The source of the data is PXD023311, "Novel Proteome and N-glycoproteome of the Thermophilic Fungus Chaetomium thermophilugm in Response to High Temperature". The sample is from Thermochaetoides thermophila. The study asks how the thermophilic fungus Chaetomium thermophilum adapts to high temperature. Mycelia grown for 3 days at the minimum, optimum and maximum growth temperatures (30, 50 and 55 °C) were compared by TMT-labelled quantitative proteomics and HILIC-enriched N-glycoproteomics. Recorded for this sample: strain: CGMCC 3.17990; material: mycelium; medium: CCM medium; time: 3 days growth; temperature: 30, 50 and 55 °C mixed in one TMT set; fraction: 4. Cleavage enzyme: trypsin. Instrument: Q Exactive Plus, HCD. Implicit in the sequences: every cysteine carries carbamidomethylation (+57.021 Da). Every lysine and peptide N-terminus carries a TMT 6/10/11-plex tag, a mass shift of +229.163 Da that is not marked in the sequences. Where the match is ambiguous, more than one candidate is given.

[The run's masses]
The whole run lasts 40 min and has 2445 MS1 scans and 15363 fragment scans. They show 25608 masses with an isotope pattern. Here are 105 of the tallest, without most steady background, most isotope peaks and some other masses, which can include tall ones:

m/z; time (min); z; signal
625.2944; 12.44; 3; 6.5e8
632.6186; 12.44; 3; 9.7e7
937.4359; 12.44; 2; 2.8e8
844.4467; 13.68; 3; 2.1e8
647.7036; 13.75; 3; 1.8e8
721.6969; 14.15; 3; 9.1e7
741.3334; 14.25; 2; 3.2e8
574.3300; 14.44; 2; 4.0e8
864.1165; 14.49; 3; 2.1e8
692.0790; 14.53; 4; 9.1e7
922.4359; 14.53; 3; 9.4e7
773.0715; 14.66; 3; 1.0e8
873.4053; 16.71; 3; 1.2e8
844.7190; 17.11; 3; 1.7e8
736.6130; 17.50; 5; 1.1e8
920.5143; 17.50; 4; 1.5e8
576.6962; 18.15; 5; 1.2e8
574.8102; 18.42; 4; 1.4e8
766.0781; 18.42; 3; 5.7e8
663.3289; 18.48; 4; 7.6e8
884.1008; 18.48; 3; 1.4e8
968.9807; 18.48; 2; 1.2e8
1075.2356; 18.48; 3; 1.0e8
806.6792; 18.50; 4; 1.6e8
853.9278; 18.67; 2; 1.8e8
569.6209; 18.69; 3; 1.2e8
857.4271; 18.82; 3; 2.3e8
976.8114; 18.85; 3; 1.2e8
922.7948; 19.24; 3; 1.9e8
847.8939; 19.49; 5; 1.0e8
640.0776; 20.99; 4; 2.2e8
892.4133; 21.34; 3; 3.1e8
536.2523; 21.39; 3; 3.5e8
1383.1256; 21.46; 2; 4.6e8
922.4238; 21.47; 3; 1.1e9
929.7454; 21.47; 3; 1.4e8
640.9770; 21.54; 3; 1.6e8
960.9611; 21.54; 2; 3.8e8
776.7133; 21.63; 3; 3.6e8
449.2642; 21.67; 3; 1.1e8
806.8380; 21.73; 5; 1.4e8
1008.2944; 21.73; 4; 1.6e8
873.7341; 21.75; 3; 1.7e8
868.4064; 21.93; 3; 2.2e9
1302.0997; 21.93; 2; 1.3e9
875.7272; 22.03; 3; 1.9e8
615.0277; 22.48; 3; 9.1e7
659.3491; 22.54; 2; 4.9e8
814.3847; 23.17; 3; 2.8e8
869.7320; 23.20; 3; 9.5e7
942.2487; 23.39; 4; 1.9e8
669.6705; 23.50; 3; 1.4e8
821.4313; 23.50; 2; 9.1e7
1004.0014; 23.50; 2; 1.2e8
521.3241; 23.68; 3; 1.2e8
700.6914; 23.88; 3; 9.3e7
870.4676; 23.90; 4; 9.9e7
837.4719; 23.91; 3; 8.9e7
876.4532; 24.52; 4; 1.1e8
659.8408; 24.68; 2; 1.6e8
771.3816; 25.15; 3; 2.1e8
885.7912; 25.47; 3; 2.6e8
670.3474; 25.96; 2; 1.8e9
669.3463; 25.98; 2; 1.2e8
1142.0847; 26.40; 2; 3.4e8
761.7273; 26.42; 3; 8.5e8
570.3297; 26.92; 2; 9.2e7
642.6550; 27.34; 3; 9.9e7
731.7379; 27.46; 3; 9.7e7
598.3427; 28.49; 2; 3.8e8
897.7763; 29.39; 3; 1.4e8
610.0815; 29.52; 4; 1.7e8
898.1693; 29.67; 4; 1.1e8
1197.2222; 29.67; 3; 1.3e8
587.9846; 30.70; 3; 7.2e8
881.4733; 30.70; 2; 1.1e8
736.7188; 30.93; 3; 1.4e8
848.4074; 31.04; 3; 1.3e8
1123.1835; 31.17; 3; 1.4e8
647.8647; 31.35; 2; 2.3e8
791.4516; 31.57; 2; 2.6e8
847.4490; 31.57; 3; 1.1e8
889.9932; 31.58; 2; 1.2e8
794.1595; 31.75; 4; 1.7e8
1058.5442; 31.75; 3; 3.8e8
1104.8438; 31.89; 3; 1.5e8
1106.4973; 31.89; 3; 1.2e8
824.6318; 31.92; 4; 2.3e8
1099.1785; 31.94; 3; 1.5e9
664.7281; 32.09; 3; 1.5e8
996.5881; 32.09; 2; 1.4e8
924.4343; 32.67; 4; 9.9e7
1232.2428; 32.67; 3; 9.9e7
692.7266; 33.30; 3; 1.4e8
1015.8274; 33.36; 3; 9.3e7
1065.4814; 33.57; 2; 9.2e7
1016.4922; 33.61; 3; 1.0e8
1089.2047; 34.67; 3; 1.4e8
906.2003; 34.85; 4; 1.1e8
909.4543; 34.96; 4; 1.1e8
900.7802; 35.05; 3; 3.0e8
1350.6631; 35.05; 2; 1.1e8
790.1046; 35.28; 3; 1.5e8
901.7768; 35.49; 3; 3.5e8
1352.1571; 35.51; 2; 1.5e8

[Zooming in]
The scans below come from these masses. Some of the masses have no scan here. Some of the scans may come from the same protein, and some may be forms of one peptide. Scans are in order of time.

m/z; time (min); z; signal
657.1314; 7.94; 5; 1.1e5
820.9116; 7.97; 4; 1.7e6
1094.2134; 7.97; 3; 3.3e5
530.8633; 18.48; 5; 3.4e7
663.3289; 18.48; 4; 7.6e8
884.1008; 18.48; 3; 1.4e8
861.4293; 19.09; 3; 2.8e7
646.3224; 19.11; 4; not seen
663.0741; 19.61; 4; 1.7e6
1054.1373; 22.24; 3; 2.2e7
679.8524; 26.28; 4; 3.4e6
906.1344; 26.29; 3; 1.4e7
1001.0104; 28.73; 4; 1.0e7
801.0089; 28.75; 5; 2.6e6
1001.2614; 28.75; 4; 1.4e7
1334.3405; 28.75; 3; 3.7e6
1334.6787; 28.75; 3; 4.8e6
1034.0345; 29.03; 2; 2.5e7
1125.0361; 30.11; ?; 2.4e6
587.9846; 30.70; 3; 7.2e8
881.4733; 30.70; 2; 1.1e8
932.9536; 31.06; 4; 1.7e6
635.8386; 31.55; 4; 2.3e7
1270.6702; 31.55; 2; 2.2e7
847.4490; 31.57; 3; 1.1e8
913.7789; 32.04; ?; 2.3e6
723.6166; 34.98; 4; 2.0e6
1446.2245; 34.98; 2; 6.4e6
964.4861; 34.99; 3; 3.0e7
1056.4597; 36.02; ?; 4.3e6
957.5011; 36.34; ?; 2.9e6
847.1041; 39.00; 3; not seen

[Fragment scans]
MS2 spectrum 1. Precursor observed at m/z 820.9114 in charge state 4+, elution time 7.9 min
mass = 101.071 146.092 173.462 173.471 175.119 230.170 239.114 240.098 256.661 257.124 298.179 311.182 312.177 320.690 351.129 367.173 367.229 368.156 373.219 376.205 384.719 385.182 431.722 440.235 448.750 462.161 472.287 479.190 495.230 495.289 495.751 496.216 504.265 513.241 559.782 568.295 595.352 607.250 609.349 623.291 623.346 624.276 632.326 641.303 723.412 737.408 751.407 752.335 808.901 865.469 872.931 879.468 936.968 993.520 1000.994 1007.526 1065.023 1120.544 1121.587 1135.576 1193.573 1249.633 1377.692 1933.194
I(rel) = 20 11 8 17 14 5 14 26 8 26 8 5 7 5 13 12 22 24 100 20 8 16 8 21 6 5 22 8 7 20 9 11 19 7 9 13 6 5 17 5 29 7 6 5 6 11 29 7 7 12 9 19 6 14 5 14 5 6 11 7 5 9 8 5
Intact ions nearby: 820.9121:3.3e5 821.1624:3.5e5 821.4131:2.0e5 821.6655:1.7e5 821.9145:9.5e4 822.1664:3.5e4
Peptide call: HQQQQQQQQQQQQQQQQQQHVPTR (0.99)
Peak labels:
  175.119 y1 +R
  373.219 y3 +PT
  472.287 y4 +V
  609.349 y5 +H
  737.408 y6 +Q
  865.469 y7 +Q
  993.520 y8 +Q
  1121.587 y9 +Q
  1249.633 y10 +Q
  1377.692 y11 +Q
  367.229 b1 +H
  495.289 b2 +Q
  623.346 b3 +Q
  312.177 b3^2
  751.407 b4 +Q
  376.205 b4^2
  879.468 b5 +Q
  440.235 b5^2
  1007.526 b6 +Q
  504.265 b6^2
  1135.576 b7 +Q
  568.295 b7^2
  632.326 b8^2 +Q
  808.901 y13-17^2
  872.931 y14-17^2
  936.968 y15-17^2
  1000.994 y16-17^2
  1065.023 y17-17^2
  431.722 b5-17^2
  495.751 b6-17^2
  559.782 b7-17^2
  595.352 a3
  723.412 a4
  257.124 int. QQ
  385.182 int. QQQ
  513.241 int. QQQQ
  101.071 immonium Q
  230.170 whole tag

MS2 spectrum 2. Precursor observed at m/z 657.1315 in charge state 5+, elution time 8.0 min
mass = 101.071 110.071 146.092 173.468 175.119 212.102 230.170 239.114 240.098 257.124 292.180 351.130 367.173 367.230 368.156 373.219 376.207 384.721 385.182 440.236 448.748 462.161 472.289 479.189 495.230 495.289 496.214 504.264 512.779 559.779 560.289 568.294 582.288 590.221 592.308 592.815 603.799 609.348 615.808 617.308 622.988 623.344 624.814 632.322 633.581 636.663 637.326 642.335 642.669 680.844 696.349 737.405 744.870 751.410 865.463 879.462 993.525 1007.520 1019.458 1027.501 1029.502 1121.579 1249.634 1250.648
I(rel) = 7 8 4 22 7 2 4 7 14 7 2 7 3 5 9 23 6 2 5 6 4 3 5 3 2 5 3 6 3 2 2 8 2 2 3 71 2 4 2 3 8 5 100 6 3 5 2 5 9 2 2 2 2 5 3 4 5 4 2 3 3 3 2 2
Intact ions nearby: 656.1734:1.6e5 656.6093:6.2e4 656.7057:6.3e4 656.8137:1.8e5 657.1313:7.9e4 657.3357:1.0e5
Peptide call: HQQQQQQQQQQQQQQQQQQHVPTR as its M+1 isotope (0.90)
Peak labels:
  175.119 y1 +R
  373.219 y3 +PT
  472.289 y4 +V
  609.348 y5 +H
  737.405 y6 +Q
  865.463 y7 +Q
  993.525 y8 +Q
  1121.579 y9 +Q
  1249.634 y10 +Q
  367.230 b1 +H
  495.289 b2 +Q
  623.344 b3 +Q
  751.410 b4 +Q
  376.207 b4^2
  879.462 b5 +Q
  440.236 b5^2
  1007.520 b6 +Q
  504.264 b6^2
  568.294 b7^2 +Q
  632.322 b8^2 +Q
  696.349 b9^2 +Q
  680.844 y11-17^2
  744.870 y12-17^2
  559.779 b7-17^2
  385.182 int. QQQ
  101.071 immonium Q
  110.071 immonium H
  230.170 whole tag

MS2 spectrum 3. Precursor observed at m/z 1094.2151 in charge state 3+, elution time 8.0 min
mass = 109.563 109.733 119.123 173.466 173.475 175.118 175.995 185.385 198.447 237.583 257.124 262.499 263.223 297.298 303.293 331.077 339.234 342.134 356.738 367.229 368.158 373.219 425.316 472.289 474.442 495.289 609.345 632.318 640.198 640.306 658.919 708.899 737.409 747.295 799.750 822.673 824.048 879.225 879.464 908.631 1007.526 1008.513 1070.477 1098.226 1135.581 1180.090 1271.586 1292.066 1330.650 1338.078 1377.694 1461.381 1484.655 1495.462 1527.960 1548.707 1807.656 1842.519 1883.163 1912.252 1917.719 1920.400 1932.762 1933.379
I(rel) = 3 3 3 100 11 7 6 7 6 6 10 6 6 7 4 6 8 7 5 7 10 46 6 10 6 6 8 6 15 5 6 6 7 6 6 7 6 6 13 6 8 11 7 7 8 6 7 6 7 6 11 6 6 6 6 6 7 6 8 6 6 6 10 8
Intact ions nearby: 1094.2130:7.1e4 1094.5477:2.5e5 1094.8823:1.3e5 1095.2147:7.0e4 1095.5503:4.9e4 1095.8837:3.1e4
The same neutral mass as scan 1, at another charge and at about the same time. The peaks in common include scan 1's b7, b8^2, y1, y3, y4, y5, y6 and y11.
Peptide call: HQQQQQQQQQQQQQQQQQQHVPTR (0.99)
Peak labels:
  175.118 y1 +R
  373.219 y3 +PT
  472.289 y4 +V
  609.345 y5 +H
  737.409 y6 +Q
  1377.694 y11
  367.229 b1 +H
  495.289 b2 +Q
  879.464 b5 +QQQ
  1007.526 b6 +Q
  1135.581 b7 +Q
  632.318 b8^2 +Q
  339.234 a1

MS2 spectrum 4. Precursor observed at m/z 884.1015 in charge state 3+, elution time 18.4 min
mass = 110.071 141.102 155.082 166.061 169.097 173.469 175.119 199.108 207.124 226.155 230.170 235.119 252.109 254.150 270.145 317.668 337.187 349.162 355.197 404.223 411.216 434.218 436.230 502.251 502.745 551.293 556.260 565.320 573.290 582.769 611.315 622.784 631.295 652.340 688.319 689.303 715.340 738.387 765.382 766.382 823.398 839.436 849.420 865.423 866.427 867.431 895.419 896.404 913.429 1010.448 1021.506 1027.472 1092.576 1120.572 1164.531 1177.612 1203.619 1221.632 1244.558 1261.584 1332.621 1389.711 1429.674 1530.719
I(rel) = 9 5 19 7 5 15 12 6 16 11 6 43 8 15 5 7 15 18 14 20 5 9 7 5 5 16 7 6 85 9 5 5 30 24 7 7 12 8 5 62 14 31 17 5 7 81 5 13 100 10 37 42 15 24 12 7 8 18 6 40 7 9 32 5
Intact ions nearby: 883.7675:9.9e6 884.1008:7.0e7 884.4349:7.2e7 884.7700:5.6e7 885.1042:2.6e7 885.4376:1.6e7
Peptide call: GNFTN(deam)TPGVTPAPHNPQDHFNR as its M+2 isotope (0.50) or GN(deam)FTNTPGVTPAPHNPQDHFNR as its M+2 isotope (0.40)
Peak labels (first sequence):
  175.119 y1 +R
  436.230 y3 +FN
  573.290 y4 +H
  688.319 y5 +D
  913.429 y7 +PQ
  1027.472 y8 +N
  1164.531 y9 +H
  582.769 y9^2
  1261.584 y10 +P
  631.295 y10^2
  1332.621 y11 +A
  1429.674 y12 +P
  715.340 y12^2
  1530.719 y13 +T
  865.423 b6
  556.260 y4-17
  895.419 y7-18
  896.404 y7-17
  1010.448 y8-17
  1244.558 y10-17
  622.784 y10-17^2
  141.102 int. PA-28
  155.082 int. PG
  169.097 int. PA
  199.108 int. TP
  207.124 int. PH-28
  235.119 int. PH
  252.109 int. HN
  254.150 int. PGV
  270.145 int. TPA
  349.162 int. PHN
  355.197 int. TPGV
  689.303 int. PHNPQD
  110.071 immonium H
  230.170 whole tag
  866.427 b6+i
  867.431 b6+2i

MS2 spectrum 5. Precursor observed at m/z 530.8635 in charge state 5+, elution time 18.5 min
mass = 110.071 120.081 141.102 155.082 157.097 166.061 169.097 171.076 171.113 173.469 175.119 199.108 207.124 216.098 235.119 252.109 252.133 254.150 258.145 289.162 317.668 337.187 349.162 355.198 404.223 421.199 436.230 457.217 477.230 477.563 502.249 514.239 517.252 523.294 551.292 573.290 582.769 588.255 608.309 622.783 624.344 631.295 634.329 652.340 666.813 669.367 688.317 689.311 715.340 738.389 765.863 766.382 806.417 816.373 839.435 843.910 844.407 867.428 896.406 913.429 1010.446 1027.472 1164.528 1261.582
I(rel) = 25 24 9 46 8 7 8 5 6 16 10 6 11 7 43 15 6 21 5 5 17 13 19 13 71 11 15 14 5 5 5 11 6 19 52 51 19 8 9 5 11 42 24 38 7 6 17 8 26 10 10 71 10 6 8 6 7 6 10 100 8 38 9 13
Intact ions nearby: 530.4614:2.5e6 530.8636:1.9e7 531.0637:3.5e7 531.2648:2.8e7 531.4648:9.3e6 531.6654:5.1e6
Peptide call: GNFTN(deam)TPGVTPAPHNPQDHFNR as its M+2 isotope (0.50) or GN(deam)FTNTPGVTPAPHNPQDHFNR as its M+2 isotope (0.30) or GNFTNTPGVTPAPHNPQDHFNR as its M+3 isotope (0.05)
Deamidation and a 13C precursor both add about 1 Da.
Peak labels (first sequence):
  175.119 y1 +R
  289.162 y2 +N
  436.230 y3 +F
  573.290 y4 +H
  688.317 y5 +D
  816.373 y6 +Q
  913.429 y7 +P
  457.217 y7^2
  1027.472 y8 +N
  514.239 y8^2
  1164.528 y9 +H
  582.769 y9^2
  1261.582 y10 +P
  631.295 y10^2
  421.199 y10^3
  666.813 y11^2 +A
  715.340 y12^2 +P
  477.230 y12^3
  765.863 y13^2 +T
  843.910 y15^2 +GV
  896.406 y7-17
  1010.446 y8-17
  622.783 y10-17^2
  141.102 int. PA-28
  155.082 int. PG
  157.097 int. GV
  169.097 int. PA
  171.113 int. TP-28
  199.108 int. TP
  207.124 int. PH-28
  235.119 int. PH
  252.109 int. HN
  254.150 int. PGV
  258.145 int. GVT
  349.162 int. PHN
  355.198 int. TPGV
  517.252 int. PAPHN
  110.071 immonium H
  120.081 immonium F
  477.563 y12^3+i
  844.407 y15^2+i

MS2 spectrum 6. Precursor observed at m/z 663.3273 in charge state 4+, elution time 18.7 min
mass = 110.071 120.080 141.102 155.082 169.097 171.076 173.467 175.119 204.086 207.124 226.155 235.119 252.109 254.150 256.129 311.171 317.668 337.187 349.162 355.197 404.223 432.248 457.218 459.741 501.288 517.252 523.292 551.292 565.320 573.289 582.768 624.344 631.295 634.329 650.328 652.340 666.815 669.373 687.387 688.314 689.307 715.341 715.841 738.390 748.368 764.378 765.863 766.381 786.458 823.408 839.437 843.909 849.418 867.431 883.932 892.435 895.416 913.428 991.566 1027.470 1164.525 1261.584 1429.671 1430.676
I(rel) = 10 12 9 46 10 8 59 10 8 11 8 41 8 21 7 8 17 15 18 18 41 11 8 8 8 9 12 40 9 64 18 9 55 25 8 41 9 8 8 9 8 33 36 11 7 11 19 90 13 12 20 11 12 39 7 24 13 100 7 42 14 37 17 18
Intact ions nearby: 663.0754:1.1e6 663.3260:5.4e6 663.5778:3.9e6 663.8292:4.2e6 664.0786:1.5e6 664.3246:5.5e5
Peptide call: GN(deam)FTNTPGVTPAPHNPQDHFNR as its M+2 isotope (0.65) or GNFTN(deam)TPGVTPAPHNPQDHFNR as its M+2 isotope (0.25)
Peak labels (first sequence):
  175.119 y1 +R
  573.289 y4 +HFN
  688.314 y5 +D
  913.428 y7 +PQ
  457.218 y7^2
  1027.470 y8 +N
  1164.525 y9 +H
  582.768 y9^2
  1261.584 y10 +P
  631.295 y10^2
  666.815 y11^2 +A
  1429.671 y12 +P
  715.341 y12^2
  765.863 y13^2 +T
  843.909 y15^2 +GV
  892.435 y16^2 +P
  650.328 b4
  764.378 b5 +N
  895.416 y7-18
  254.150 int. PGV
  256.129 int. TPG
  349.162 int. PHN
  355.197 int. TPGV
  517.252 int. PAPHN
  110.071 immonium H
  120.080 immonium F
  715.841 y12^2+i
  1430.676 y12+i

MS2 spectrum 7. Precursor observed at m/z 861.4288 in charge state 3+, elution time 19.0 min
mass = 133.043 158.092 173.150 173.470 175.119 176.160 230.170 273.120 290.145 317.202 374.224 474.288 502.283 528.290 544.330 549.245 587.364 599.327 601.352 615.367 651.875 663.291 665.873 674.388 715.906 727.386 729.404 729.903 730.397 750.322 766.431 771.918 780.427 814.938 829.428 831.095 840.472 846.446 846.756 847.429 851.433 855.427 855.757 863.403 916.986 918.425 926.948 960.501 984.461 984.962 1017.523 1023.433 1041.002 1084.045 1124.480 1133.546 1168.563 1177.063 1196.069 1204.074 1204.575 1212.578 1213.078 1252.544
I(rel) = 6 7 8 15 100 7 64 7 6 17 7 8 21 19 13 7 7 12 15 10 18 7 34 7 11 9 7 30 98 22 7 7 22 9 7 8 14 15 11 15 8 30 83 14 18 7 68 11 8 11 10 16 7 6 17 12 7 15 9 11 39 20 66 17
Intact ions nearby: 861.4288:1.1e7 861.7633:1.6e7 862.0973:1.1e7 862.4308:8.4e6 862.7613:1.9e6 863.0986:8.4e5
Peptide call: SGQLDKNEQTCLSNCVDR (0.99)
Peak labels:
  175.119 y1 +R
  290.145 y2 +D
  549.245 y4 +CV
  663.291 y5 +N
  750.322 y6 +S
  863.403 y7 +L
  1023.433 y8 +C
  1124.480 y9 +T
  1252.544 y10 +Q
  926.948 y13^2 +KNE
  984.461 y14^2 +D
  1041.002 y15^2 +L
  1133.546 y17^2 +GQ
  317.202 b1 +S
  374.224 b2 +G
  502.283 b3 +Q
  615.367 b4 +L
  730.397 b5 +D
  544.330 b6^2 +K
  601.352 b7^2 +N
  665.873 b8^2 +E
  729.903 b9^2 +Q
  780.427 b10^2 +T
  916.986 b12^2 +CL
  960.501 b13^2 +S
  1017.523 b14^2 +N
  1204.575 b17^2 +CVD
  158.092 y1-17
  273.120 y2-17
  771.918 b10-17^2
  851.433 b11-18^2
  1196.069 b17-17^2
  474.288 a3
  855.427 parent-18^3
  855.757 parent-17^3
  133.043 immonium C(cam)
  230.170 whole tag
  984.962 y14^2+i

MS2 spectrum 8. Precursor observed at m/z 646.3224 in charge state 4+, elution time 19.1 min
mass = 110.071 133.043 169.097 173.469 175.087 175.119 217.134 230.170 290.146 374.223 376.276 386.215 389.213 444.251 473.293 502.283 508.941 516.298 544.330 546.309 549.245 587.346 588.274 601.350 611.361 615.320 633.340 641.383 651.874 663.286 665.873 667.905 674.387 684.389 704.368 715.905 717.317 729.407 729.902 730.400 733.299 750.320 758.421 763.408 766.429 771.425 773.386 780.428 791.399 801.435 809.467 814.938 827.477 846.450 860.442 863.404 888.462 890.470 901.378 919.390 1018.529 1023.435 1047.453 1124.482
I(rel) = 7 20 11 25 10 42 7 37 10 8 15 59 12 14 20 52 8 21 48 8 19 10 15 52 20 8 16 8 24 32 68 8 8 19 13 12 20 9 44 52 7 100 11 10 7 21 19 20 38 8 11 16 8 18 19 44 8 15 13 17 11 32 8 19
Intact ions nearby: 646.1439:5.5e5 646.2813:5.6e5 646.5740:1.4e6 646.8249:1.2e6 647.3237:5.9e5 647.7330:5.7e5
Same neutral mass as scan 7, in a different charge state and at about the same time. The peaks in common include scan 7's y1, y2, y4, y5, y6, y7, y8 and y9.
Peptide call: SGQLDKNEQTCLSNCVDR (0.99)
Peak labels:
  175.119 y1 +R
  290.146 y2 +D
  389.213 y3 +V
  549.245 y4 +C
  663.286 y5 +N
  750.320 y6 +S
  863.404 y7 +L
  1023.435 y8 +C
  1124.482 y9 +T
  374.223 b2 +SG
  502.283 b3 +Q
  730.400 b5 +LD
  544.330 b6^2 +K
  601.350 b7^2 +N
  665.873 b8^2 +E
  729.902 b9^2 +Q
  780.428 b10^2 +T
  860.442 b11^2 +C
  733.299 y6-17
  771.425 b10-18^2
  473.293 int. DK
  729.407 int. KNEQ
  133.043 immonium C(cam)
  230.170 whole tag

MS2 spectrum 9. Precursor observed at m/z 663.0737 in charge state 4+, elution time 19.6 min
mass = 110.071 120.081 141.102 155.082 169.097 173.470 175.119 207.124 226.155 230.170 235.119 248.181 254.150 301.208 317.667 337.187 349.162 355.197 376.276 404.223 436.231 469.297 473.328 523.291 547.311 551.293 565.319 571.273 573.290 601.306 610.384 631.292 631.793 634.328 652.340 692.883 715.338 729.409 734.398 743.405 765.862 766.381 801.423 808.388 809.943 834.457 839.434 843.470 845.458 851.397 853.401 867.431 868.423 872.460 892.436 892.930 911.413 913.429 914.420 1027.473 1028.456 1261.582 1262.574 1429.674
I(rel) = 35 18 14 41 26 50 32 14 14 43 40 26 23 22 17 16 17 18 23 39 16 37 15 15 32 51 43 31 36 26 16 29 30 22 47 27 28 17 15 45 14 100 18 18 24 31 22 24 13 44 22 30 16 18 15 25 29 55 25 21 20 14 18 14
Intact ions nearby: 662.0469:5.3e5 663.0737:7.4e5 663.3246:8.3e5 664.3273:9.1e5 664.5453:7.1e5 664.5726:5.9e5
Peptide call: GNFTN(deam)TPGVTPAPHNPQDHFNR as its M+1 isotope (0.35) or GN(deam)FTN(deam)TPGVTPAPHNPQDHFNR (0.25) or GN(deam)FTNTPGVTPAPHNPQDHFNR as its M+1 isotope (0.25)
Deamidation and a 13C precursor both add about 1 Da.
Peak labels (first sequence):
  175.119 y1 +R
  436.231 y3 +FN
  573.290 y4 +H
  913.429 y7 +PQD
  1027.473 y8 +N
  1261.582 y10 +PH
  631.292 y10^2
  1429.674 y12 +PA
  715.338 y12^2
  765.862 y13^2 +T
  892.436 y16^2 +PGV
  110.071 immonium H
  120.081 immonium F
  230.170 whole tag
  631.793 y10^2+i
  892.930 y16^2+i

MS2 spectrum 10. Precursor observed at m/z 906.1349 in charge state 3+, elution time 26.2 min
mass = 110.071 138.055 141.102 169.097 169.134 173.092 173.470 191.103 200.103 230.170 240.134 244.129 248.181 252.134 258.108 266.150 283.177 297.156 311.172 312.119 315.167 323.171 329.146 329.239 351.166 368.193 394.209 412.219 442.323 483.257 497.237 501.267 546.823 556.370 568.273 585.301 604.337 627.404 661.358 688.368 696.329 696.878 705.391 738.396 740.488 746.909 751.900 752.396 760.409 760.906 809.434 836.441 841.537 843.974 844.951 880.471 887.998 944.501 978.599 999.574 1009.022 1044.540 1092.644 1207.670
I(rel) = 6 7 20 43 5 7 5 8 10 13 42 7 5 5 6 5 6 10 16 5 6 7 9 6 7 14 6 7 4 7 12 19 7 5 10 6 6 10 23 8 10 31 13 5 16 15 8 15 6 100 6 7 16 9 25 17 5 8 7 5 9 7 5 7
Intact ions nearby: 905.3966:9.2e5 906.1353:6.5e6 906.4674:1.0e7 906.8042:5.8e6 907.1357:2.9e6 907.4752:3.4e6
Peptide call: VLNALTHNN(deam)NAQPAAQEAQPAAATA (0.95)
Peak labels:
  191.103 y2 +TA
  501.267 y6
  329.239 b1 +V
  442.323 b2 +L
  556.370 b3 +N
  627.404 b4 +A
  740.488 b5 +L
  841.537 b6 +T
  978.599 b7 +H
  1092.644 b8 +N
  546.823 b8^2
  1207.670 b9 +N(deam)
  604.337 b9^2
  661.358 b10^2 +N
  696.878 b11^2 +A
  760.906 b12^2 +Q
  809.434 b13^2 +P
  844.951 b14^2 +A
  880.471 b15^2 +A
  944.501 b16^2 +Q
  1009.022 b17^2 +E
  1044.540 b18^2 +A
  173.092 y2-18
  244.129 y3-18
  315.167 y4-18
  483.257 y6-18
  688.368 b11-17^2
  751.900 b12-18^2
  752.396 b12-17^2
  836.441 b14-17^2
  141.102 int. PA-28
  169.097 int. PA
  200.103 int. AQ
  240.134 int. PAA
  258.108 int. QE
  297.156 int. AQP
  311.172 int. PAAA
  329.146 int. AQE
  368.193 int. AQPA
  412.219 int. PAAAT
  497.237 int. PAAQE
  568.273 int. PAAQEA
  110.071 immonium H
  230.170 whole tag

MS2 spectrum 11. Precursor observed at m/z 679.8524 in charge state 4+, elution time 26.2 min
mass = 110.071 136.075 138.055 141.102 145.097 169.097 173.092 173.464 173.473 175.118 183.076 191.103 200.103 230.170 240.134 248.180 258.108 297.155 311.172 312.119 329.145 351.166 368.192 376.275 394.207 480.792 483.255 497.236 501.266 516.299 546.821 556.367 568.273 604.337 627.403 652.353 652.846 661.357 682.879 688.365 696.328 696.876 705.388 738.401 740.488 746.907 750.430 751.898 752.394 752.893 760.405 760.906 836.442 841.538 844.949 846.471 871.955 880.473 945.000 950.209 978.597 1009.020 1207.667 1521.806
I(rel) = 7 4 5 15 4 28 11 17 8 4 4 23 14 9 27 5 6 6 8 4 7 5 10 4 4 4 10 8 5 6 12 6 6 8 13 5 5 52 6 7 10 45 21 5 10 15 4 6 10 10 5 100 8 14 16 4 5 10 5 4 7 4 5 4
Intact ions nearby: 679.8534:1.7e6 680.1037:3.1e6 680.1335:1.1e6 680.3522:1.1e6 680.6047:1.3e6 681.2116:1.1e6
The same neutral mass as scan 10, in a different charge state and at about the same time. Recurring here: that scan's b10^2, b11^2, b12^2, b14^2, b15^2, b17^2, y2 and y6.
Peptide call: VLNALTHNN(deam)NAQPAAQEAQPAAATA (0.85) or VLNALTHN(deam)NNAQPAAQEAQPAAATA (0.10)
Too few site-determining ions to place the modification firmly.
Peak labels (first sequence):
  191.103 y2 +TA
  501.266 y6
  556.367 b3 +VLN
  627.403 b4 +A
  740.488 b5 +L
  841.538 b6 +T
  978.597 b7 +H
  546.821 b8^2 +N
  1207.667 b9 +N(deam)
  604.337 b9^2
  661.357 b10^2 +N
  696.876 b11^2 +A
  760.906 b12^2 +Q
  844.949 b14^2 +PA
  880.473 b15^2 +A
  1009.020 b17^2 +QE
  173.092 y2-18
  483.255 y6-18
  480.792 b7-18^2
  652.353 b10-18^2
  652.846 b10-17^2
  688.365 b11-17^2
  751.898 b12-18^2
  752.394 b12-17^2
  836.442 b14-17^2
  871.955 b15-17^2
  141.102 int. PA-28
  169.097 int. PA
  200.103 int. AQ
  240.134 int. PAA
  258.108 int. QE
  297.155 int. AQP
  311.172 int. PAAA
  329.145 int. AQE
  368.192 int. AQPA
  497.236 int. PAAQE
  568.273 int. PAAQEA
  110.071 immonium H
  230.170 whole tag
  752.893 b12-17^2+i

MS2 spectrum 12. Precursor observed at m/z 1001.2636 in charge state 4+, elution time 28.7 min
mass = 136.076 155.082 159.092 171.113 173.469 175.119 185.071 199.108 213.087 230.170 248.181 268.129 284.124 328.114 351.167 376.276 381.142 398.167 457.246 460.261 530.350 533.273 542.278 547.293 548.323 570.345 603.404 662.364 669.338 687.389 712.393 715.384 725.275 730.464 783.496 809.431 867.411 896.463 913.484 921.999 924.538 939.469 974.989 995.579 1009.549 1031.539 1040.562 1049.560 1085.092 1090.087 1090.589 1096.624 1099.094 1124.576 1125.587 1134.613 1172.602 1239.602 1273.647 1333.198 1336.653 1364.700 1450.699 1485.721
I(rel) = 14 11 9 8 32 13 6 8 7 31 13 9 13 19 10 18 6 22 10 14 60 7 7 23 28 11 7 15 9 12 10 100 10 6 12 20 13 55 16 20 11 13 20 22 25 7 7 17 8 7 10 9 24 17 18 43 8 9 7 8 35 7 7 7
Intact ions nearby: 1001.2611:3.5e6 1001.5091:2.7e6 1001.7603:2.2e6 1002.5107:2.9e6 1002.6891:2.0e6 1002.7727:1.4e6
Peptide call: TESPAPTSTATPDKPASVAPGENPDDISFNPYIR as its M+1 isotope (0.99)
Peak labels:
  175.119 y1 +R
  548.323 y4 +PYI
  662.364 y5 +N
  809.431 y6 +F
  896.463 y7 +S
  1009.549 y8 +I
  1124.576 y9 +D
  1239.602 y10 +D
  1336.653 y11 +P
  1450.699 y12 +N
  867.411 y15^2 +PGE
  1364.700 y23^2
  460.261 b2 +TE
  547.293 b3 +S
  715.384 b5 +PA
  913.484 b7 +PT
  1172.602 b10 +STA
  1273.647 b11 +T
  1485.721 b13 +PD
  921.999 b14^2 +K
  1049.560 b17^2 +PAS
  1099.094 b18^2 +V
  1134.613 b19^2 +A
  1333.198 b23^2
  1040.562 b17-18^2
  1090.087 b18-18^2
  1090.589 b18-17^2
  687.389 a5
  155.082 int. PG
  171.113 int. VA
  199.108 int. PT
  213.087 int. PD
  284.124 int. PGE
  328.114 int. PDD
  398.167 int. PGEN
  570.345 int. PDK
  136.076 immonium Y
  230.170 whole tag
  1125.587 y9+i

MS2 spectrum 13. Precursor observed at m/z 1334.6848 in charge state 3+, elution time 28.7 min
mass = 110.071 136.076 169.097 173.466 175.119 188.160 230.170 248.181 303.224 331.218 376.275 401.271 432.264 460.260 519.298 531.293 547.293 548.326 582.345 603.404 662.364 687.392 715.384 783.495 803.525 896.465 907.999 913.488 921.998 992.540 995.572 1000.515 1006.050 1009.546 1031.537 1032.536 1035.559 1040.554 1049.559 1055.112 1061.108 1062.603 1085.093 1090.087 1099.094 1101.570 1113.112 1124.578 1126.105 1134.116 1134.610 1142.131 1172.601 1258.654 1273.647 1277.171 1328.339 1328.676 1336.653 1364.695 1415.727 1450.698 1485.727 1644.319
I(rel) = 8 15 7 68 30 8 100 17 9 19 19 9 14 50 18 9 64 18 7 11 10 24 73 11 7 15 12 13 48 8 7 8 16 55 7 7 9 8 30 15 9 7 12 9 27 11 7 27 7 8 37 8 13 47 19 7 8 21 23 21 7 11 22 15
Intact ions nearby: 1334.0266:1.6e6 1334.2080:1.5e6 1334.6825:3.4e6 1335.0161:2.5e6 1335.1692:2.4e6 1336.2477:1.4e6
Peptide call: TESPAPTSTATPDKPASVAPGENPDDISFNPYIR as its M+1 isotope (0.99)
Peak labels:
  175.119 y1 +R
  548.326 y4 +PYI
  662.364 y5 +N
  896.465 y7 +SF
  1009.546 y8 +I
  1124.578 y9 +D
  1336.653 y11 +PD
  1450.698 y12 +N
  1258.654 y21^2
  1364.695 y23^2 +PD
  331.218 b1 +T
  460.260 b2 +E
  547.293 b3 +S
  715.384 b5 +PA
  913.488 b7 +PT
  1000.515 b8 +S
  1101.570 b9 +T
  1172.601 b10 +A
  1273.647 b11 +T
  1485.727 b13 +PD
  921.998 b14^2 +K
  1006.050 b16^2 +PA
  1049.559 b17^2 +S
  1099.094 b18^2 +V
  1134.610 b19^2 +A
  531.293 y4-17
  1040.554 b17-18^2
  1090.087 b18-18^2
  1126.105 b19-17^2
  303.224 a1
  432.264 a2
  519.298 a3
  687.392 a5
  1328.339 parent-18^3
  1328.676 parent-17^3
  169.097 int. PA
  136.076 immonium Y
  230.170 whole tag

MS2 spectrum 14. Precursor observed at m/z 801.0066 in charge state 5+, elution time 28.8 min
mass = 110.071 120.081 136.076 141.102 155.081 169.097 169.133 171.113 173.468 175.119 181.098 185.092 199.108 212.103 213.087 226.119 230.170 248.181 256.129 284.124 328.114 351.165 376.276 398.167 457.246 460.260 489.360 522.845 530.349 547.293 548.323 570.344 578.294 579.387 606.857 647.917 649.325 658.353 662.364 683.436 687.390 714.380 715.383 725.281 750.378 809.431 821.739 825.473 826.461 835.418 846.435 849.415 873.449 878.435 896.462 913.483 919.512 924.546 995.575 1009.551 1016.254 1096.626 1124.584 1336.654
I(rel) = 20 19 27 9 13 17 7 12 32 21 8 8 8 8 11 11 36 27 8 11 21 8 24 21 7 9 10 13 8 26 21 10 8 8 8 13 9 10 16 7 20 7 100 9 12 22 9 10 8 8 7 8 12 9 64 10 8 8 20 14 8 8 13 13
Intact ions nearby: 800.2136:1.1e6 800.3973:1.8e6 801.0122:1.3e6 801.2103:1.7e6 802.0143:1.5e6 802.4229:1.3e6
Peptide call: TESPAPTSTATPDKPASVAPGENPDDISFNPYIR (0.90)
Peak labels:
  175.119 y1 +R
  548.323 y4 +PYI
  662.364 y5 +N
  809.431 y6 +F
  896.462 y7 +S
  1009.551 y8 +I
  1124.584 y9 +D
  1336.654 y11 +PD
  460.260 b2 +TE
  547.293 b3 +S
  715.383 b5 +PA
  913.483 b7 +PT
  687.390 a5
  226.119 int. APG
  256.129 int. SPA
  284.124 int. PGE
  328.114 int. PDD
  398.167 int. PGEN
  570.344 int. PDK
  825.473 int. PDKPAS
  120.081 immonium F
  136.076 immonium Y
  230.170 whole tag

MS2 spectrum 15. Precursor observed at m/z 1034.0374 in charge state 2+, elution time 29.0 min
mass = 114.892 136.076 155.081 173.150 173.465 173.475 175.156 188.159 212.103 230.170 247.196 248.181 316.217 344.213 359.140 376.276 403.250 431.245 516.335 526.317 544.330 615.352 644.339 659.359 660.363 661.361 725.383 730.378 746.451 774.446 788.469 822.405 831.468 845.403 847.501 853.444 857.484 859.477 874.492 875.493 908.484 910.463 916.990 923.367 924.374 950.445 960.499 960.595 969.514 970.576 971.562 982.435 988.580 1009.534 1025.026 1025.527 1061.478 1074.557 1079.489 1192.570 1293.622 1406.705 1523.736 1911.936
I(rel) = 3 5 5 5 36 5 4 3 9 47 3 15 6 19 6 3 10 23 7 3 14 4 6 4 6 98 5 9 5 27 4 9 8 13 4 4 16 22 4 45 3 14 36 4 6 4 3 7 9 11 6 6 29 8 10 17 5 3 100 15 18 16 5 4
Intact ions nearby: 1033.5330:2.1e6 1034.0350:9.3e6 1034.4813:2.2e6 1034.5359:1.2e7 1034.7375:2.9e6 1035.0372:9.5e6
Peptide call: NSLN(deam)ITLPCKDDSE as its M+2 isotope (0.80) or NSLNITLPCKDDSE as its M+3 isotope (0.10)
Deamidation and a 13C precursor both add about 1 Da.
Peak labels (first sequence):
  822.405 y5
  982.435 y6 +C
  1079.489 y7 +P
  1192.570 y8 +L
  1293.622 y9 +T
  1406.705 y10 +I
  344.213 b1 +N
  431.245 b2 +S
  544.330 b3 +L
  659.359 b4 +N(deam)
  1061.478 y7-18
  526.317 b3-18
  316.217 a1
  403.250 a2
  516.335 a3
  615.352 int. PCK
  730.378 int. PCKD
  845.403 int. PCKDD
  230.170 whole tag
  660.363 b4+i
  661.361 b4+2i

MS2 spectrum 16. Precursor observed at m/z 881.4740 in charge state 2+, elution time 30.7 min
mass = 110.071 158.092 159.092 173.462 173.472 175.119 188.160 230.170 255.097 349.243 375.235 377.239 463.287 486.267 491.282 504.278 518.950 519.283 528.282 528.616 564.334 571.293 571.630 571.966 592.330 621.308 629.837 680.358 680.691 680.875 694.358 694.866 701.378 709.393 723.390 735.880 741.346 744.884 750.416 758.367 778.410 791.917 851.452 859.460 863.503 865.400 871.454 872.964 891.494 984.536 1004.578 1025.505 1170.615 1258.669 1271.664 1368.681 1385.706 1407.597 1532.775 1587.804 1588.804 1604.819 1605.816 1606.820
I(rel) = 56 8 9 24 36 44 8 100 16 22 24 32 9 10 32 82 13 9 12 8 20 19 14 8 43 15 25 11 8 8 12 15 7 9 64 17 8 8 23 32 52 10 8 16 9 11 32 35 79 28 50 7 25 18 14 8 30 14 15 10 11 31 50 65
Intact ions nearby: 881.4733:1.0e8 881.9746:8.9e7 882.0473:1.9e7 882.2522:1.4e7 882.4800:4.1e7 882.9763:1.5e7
Peptide call: FNTWLLHN(deam)ETVR as its M+2 isotope (0.90)
Peak labels:
  175.119 y1 +R
  375.235 y3 +TV
  504.278 y4 +E
  377.239 b1 +F
  491.282 b2 +N
  592.330 b3 +T
  778.410 b4 +W
  891.494 b5 +L
  1004.578 b6 +L
  1385.706 b9 +HN(deam)E
  158.092 y1-17
  486.267 y4-18
  1368.681 b9-17
  349.243 a1
  463.287 a2
  564.334 a3
  750.416 a4
  863.503 a5
  110.071 immonium H
  159.092 immonium W
  230.170 whole tag

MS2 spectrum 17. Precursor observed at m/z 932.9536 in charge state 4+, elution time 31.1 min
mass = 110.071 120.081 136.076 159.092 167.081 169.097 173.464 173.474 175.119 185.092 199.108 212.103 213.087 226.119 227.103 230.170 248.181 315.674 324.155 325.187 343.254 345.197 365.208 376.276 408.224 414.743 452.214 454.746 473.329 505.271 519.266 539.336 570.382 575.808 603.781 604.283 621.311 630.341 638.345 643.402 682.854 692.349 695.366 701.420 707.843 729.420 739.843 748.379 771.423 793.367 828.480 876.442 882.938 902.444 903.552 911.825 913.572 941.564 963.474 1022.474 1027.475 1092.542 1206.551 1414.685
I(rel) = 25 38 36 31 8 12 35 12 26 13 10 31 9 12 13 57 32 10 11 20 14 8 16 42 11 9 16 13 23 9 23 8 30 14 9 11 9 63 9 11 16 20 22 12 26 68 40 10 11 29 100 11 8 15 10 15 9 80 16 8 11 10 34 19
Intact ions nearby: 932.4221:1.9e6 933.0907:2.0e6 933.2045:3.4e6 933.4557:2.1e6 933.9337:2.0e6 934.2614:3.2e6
Peptide call: GNTQVVLPNLTESYSSSQDPPEQSFPM(ox)CTIR as its M+1 isotope (0.85)
Peak labels:
  175.119 y1 +R
  793.367 y6
  1027.475 y8 +SF
  739.843 y12^2
  630.341 b4
  828.480 b6 +VV
  941.564 b7 +L
  876.442 y7-64
  963.474 y8-64
  1414.685 y12-64
  707.843 y12-64^2
  913.572 a7
  324.155 int. PPE
  325.187 int. LPN
  452.214 int. PPEQ
  120.081 immonium F
  136.076 immonium Y
  230.170 whole tag

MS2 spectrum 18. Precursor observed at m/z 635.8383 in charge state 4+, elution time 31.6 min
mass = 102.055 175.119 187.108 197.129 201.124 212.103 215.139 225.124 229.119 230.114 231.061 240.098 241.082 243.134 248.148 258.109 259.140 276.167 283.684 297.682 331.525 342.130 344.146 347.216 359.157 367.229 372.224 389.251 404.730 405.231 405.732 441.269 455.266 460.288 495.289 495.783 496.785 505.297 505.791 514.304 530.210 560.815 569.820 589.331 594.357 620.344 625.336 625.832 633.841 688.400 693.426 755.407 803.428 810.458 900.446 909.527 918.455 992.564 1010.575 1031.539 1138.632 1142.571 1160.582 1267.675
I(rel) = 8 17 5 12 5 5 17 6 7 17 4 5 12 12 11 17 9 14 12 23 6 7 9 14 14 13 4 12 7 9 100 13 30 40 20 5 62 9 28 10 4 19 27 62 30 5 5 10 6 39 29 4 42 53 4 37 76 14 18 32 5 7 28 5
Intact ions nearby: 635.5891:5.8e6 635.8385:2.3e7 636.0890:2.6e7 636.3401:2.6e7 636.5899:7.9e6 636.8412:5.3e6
Peptide call: HQVVN(deam)VTQEIEIDDVEALTR as its M+2 isotope (0.85)
Peak labels:
  175.119 y1 +R
  276.167 y2 +T
  389.251 y3 +L
  460.288 y4 +A
  589.331 y5 +E
  688.400 y6 +V
  803.428 y7 +D
  918.455 y8 +D
  1031.539 y9 +I
  1160.582 y10 +E
  367.229 b1 +H
  495.289 b2 +Q
  248.148 b2^2
  594.357 b3 +V
  297.682 b3^2
  693.426 b4 +V
  347.216 b4^2
  404.730 b5^2 +N(deam)
  259.140 y2-17
  372.224 y3-17
  900.446 y8-18
  1142.571 y10-18
  495.783 b7-18^2
  197.129 int. LT-18
  201.124 int. VT
  212.103 int. TQ-18
  215.139 int. LT
  225.124 int. EI-18
  229.119 int. ID
  230.114 int. TQ
  231.061 int. DD
  240.098 int. QE-18
  243.134 int. EI
  258.109 int. QE
  344.146 int. IDD
  359.157 int. TQE
  102.055 immonium E
  405.231 b5^2+i
  405.732 b5^2+2i

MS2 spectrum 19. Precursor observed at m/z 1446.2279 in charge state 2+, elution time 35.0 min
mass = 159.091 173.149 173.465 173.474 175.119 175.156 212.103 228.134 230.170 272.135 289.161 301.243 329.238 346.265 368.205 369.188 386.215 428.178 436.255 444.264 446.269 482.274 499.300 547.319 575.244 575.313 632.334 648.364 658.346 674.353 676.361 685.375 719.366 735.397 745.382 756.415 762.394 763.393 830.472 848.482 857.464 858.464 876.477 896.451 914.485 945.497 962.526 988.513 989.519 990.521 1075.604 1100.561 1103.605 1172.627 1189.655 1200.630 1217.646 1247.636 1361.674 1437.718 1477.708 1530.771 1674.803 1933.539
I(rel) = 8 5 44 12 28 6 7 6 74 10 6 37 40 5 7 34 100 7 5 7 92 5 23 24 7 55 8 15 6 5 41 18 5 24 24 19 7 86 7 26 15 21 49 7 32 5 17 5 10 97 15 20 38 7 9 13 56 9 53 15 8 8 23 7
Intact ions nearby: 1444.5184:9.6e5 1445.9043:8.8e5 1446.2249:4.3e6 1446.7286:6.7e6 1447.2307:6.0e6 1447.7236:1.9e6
Peptide call: VN(deam)ETSINLNPTDNFWGTAWIPNR as its M+2 isotope (0.90)
Peak labels:
  175.119 y1 +R
  289.161 y2 +N
  386.215 y3 +P
  499.300 y4 +I
  685.375 y5 +W
  756.415 y6 +A
  857.464 y7 +T
  914.485 y8 +G
  1100.561 y9 +W
  1247.636 y10 +F
  1361.674 y11 +N
  1674.803 y14 +PTD
  329.238 b1 +V
  444.264 b2 +N(deam)
  674.353 b4 +ET
  988.513 b7 +SIN
  272.135 y2-17
  368.205 y3-18
  369.188 y3-17
  482.274 y4-17
  301.243 a1
  428.178 int. NPTD
  575.244 int. PTDNF
  159.091 immonium W
  230.170 whole tag
  858.464 y7+i
  989.519 b7+i
  990.521 b7+2i

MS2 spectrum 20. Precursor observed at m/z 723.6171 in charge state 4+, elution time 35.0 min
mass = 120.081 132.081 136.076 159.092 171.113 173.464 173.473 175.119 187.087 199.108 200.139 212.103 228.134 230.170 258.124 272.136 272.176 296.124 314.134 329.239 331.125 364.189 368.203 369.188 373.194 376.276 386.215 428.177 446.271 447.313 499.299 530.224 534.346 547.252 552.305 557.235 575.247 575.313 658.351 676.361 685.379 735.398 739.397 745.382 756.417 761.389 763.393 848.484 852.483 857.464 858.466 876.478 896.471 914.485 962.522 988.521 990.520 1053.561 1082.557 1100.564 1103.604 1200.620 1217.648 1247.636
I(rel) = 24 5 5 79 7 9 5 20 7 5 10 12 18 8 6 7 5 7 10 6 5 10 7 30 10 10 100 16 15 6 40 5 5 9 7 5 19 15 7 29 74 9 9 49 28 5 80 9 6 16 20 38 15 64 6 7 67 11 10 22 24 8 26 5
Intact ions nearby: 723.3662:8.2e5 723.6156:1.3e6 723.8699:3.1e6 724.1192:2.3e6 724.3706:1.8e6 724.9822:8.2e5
Peptide call: VN(deam)ETSINLNPTDNFWGTAWIPNR as its M+2 isotope (0.80) or VNETSIN(deam)LNPTDNFWGTAWIPNR as its M+2 isotope (0.05)
Peak labels (first sequence):
  175.119 y1 +R
  386.215 y3 +PN
  499.299 y4 +I
  685.379 y5 +W
  756.417 y6 +A
  857.464 y7 +T
  914.485 y8 +G
  1100.564 y9 +W
  1247.636 y10 +F
  329.239 b1 +V
  761.389 b5
  988.521 b7 +IN
  272.136 y2-17
  368.203 y3-18
  369.188 y3-17
  896.471 y8-18
  1082.557 y9-18
  171.113 int. PT-28
  199.108 int. PT
  200.139 int. IN-28
  212.103 int. NP
  228.134 int. IN
  258.124 int. AW
  296.124 int. PTD-18
  314.134 int. PTD
  331.125 int. TDN
  428.177 int. NPTD
  575.247 int. PTDNF
  120.081 immonium F
  159.092 immonium W
  230.170 whole tag
  858.466 y7+i

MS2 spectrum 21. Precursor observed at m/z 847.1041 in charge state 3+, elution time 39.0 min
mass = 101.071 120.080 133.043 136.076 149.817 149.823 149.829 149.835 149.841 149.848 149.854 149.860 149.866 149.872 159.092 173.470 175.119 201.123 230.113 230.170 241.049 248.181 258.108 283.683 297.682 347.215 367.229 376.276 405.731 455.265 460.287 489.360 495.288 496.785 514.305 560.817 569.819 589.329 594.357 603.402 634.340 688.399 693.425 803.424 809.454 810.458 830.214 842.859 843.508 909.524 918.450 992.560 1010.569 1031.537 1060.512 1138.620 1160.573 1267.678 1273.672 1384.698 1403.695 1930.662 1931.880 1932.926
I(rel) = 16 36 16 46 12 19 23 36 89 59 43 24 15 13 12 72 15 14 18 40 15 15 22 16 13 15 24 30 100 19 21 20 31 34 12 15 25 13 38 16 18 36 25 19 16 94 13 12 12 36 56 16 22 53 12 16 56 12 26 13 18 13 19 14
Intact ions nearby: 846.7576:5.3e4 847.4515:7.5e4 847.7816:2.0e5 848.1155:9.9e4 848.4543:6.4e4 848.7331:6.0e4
Peptide call: HQVVN(deam)VTQEIEIDDVEALTR as its M+1 isotope (0.40) or HQVVN(deam)VTQ(deam)EIEIDDVEALTR (0.40) or HQVVNVTQ(deam)EIEIDDVEALTR as its M+1 isotope (0.05)
Deamidation and a 13C precursor both add about 1 Da.
Peak labels (first sequence):
  175.119 y1 +R
  460.287 y4 +ALT
  589.329 y5 +E
  688.399 y6 +V
  803.424 y7 +D
  918.450 y8 +D
  1031.537 y9 +I
  1160.573 y10 +E
  1273.672 y11 +I
  367.229 b1 +H
  495.288 b2 +Q
  594.357 b3 +V
  297.682 b3^2
  693.425 b4 +V
  347.215 b4^2
  1384.698 y12-18
  101.071 immonium Q
  230.170 whole tag

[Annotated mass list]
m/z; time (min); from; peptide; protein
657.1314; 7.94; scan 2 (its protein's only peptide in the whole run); HQQQQQQQQQQQQQQQQQQHVPTR as its M+1 isotope; DNA binding domain with preference for A/T rich regions-like protein (G0SEQ8) (rests on one peptide)
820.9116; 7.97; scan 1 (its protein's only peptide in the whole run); HQQQQQQQQQQQQQQQQQQHVPTR; DNA binding domain with preference for A/T rich regions-like protein (G0SEQ8) (rests on one peptide)
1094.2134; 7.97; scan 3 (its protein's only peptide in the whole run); HQQQQQQQQQQQQQQQQQQHVPTR; DNA binding domain with preference for A/T rich regions-like protein (G0SEQ8) (rests on one peptide)
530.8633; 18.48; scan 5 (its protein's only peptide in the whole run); GNFTN(deam)TPGVTPAPHNPQDHFNR as its M+2 isotope (uncertain); Uncharacterized protein (G0SEK2) (rests on one peptide)
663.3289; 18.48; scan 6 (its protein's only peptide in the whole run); GN(deam)FTNTPGVTPAPHNPQDHFNR as its M+2 isotope (uncertain); Uncharacterized protein (G0SEK2) (rests on one peptide)
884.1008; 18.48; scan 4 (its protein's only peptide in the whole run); GNFTN(deam)TPGVTPAPHNPQDHFNR as its M+2 isotope (uncertain); Uncharacterized protein (G0SEK2) (rests on one peptide)
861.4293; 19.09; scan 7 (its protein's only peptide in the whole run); SGQLDKNEQTCLSNCVDR; Mitochondrial import inner membrane translocase subunit (G0S506) (rests on one peptide)
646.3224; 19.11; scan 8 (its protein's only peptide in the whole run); SGQLDKNEQTCLSNCVDR; Mitochondrial import inner membrane translocase subunit (G0S506) (rests on one peptide)
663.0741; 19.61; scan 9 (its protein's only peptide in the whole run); GNFTN(deam)TPGVTPAPHNPQDHFNR as its M+1 isotope (uncertain); Uncharacterized protein (G0SEK2) (rests on one peptide)
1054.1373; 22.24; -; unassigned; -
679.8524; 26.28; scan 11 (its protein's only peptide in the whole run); VLNALTHNN(deam)NAQPAAQEAQPAAATA (site uncertain); RNA recognition motif-containing protein (G0S940) (rests on one peptide)
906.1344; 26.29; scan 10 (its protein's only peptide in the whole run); VLNALTHNN(deam)NAQPAAQEAQPAAATA; RNA recognition motif-containing protein (G0S940) (rests on one peptide)
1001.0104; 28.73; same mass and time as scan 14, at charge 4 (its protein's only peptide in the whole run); TESPAPTSTATPDKPASVAPGENPDDISFNPYIR; YAG7-like dimerisation domain-containing protein (G0RYF2) (rests on one peptide)
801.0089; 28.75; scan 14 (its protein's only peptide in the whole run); TESPAPTSTATPDKPASVAPGENPDDISFNPYIR; YAG7-like dimerisation domain-containing protein (G0RYF2) (rests on one peptide)
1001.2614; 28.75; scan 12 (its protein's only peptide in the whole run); TESPAPTSTATPDKPASVAPGENPDDISFNPYIR as its M+1 isotope; YAG7-like dimerisation domain-containing protein (G0RYF2) (rests on one peptide)
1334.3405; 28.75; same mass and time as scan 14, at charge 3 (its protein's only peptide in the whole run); TESPAPTSTATPDKPASVAPGENPDDISFNPYIR; YAG7-like dimerisation domain-containing protein (G0RYF2) (rests on one peptide)
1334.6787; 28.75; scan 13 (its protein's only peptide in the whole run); TESPAPTSTATPDKPASVAPGENPDDISFNPYIR as its M+1 isotope; YAG7-like dimerisation domain-containing protein (G0RYF2) (rests on one peptide)
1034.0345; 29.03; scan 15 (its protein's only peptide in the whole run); NSLN(deam)ITLPCKDDSE as its M+2 isotope (uncertain); Uncharacterized protein (G0RZP6) (rests on one peptide)
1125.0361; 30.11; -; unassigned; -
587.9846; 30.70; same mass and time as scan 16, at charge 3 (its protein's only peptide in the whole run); FNTWLLHN(deam)ETVR as its M+2 isotope; Uncharacterized protein (G0RZP6) (rests on one peptide)
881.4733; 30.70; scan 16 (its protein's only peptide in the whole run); FNTWLLHN(deam)ETVR as its M+2 isotope; Uncharacterized protein (G0RZP6) (rests on one peptide)
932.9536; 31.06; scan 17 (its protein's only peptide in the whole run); GNTQVVLPNLTESYSSSQDPPEQSFPM(ox)CTIR as its M+1 isotope; peptidylprolyl isomerase (G0S447) (rests on one peptide)
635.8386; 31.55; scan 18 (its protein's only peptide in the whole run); HQVVN(deam)VTQEIEIDDVEALTR as its M+2 isotope; Uncharacterized protein (G0RZP6) (rests on one peptide)
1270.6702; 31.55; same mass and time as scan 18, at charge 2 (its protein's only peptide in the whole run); HQVVN(deam)VTQEIEIDDVEALTR as its M+2 isotope; Uncharacterized protein (G0RZP6) (rests on one peptide)
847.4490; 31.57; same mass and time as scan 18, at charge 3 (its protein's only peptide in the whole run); HQVVN(deam)VTQEIEIDDVEALTR as its M+2 isotope; Uncharacterized protein (G0RZP6) (rests on one peptide)
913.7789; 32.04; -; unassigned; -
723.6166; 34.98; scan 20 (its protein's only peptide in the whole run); VN(deam)ETSINLNPTDNFWGTAWIPNR as its M+2 isotope (uncertain); Uncharacterized protein (G0RZP6) (rests on one peptide)
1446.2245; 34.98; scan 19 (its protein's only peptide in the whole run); VN(deam)ETSINLNPTDNFWGTAWIPNR as its M+2 isotope; Uncharacterized protein (G0RZP6) (rests on one peptide)
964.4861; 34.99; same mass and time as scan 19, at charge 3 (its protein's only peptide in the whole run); VN(deam)ETSINLNPTDNFWGTAWIPNR as its M+2 isotope; Uncharacterized protein (G0RZP6) (rests on one peptide)
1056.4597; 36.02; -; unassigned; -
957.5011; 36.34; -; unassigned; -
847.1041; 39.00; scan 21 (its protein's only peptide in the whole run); HQVVN(deam)VTQEIEIDDVEALTR as its M+1 isotope (uncertain); Uncharacterized protein (G0RZP6) (rests on one peptide)

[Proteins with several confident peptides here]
- Scans 15, 16, 18, 19, 20 and 21: 4 peptides of Uncharacterized protein (CTHT_0003710, G0RZP6, Chaetomium thermophilum). These scans cover residues 133-164, 203-225 and 331-344 of its 344 residues.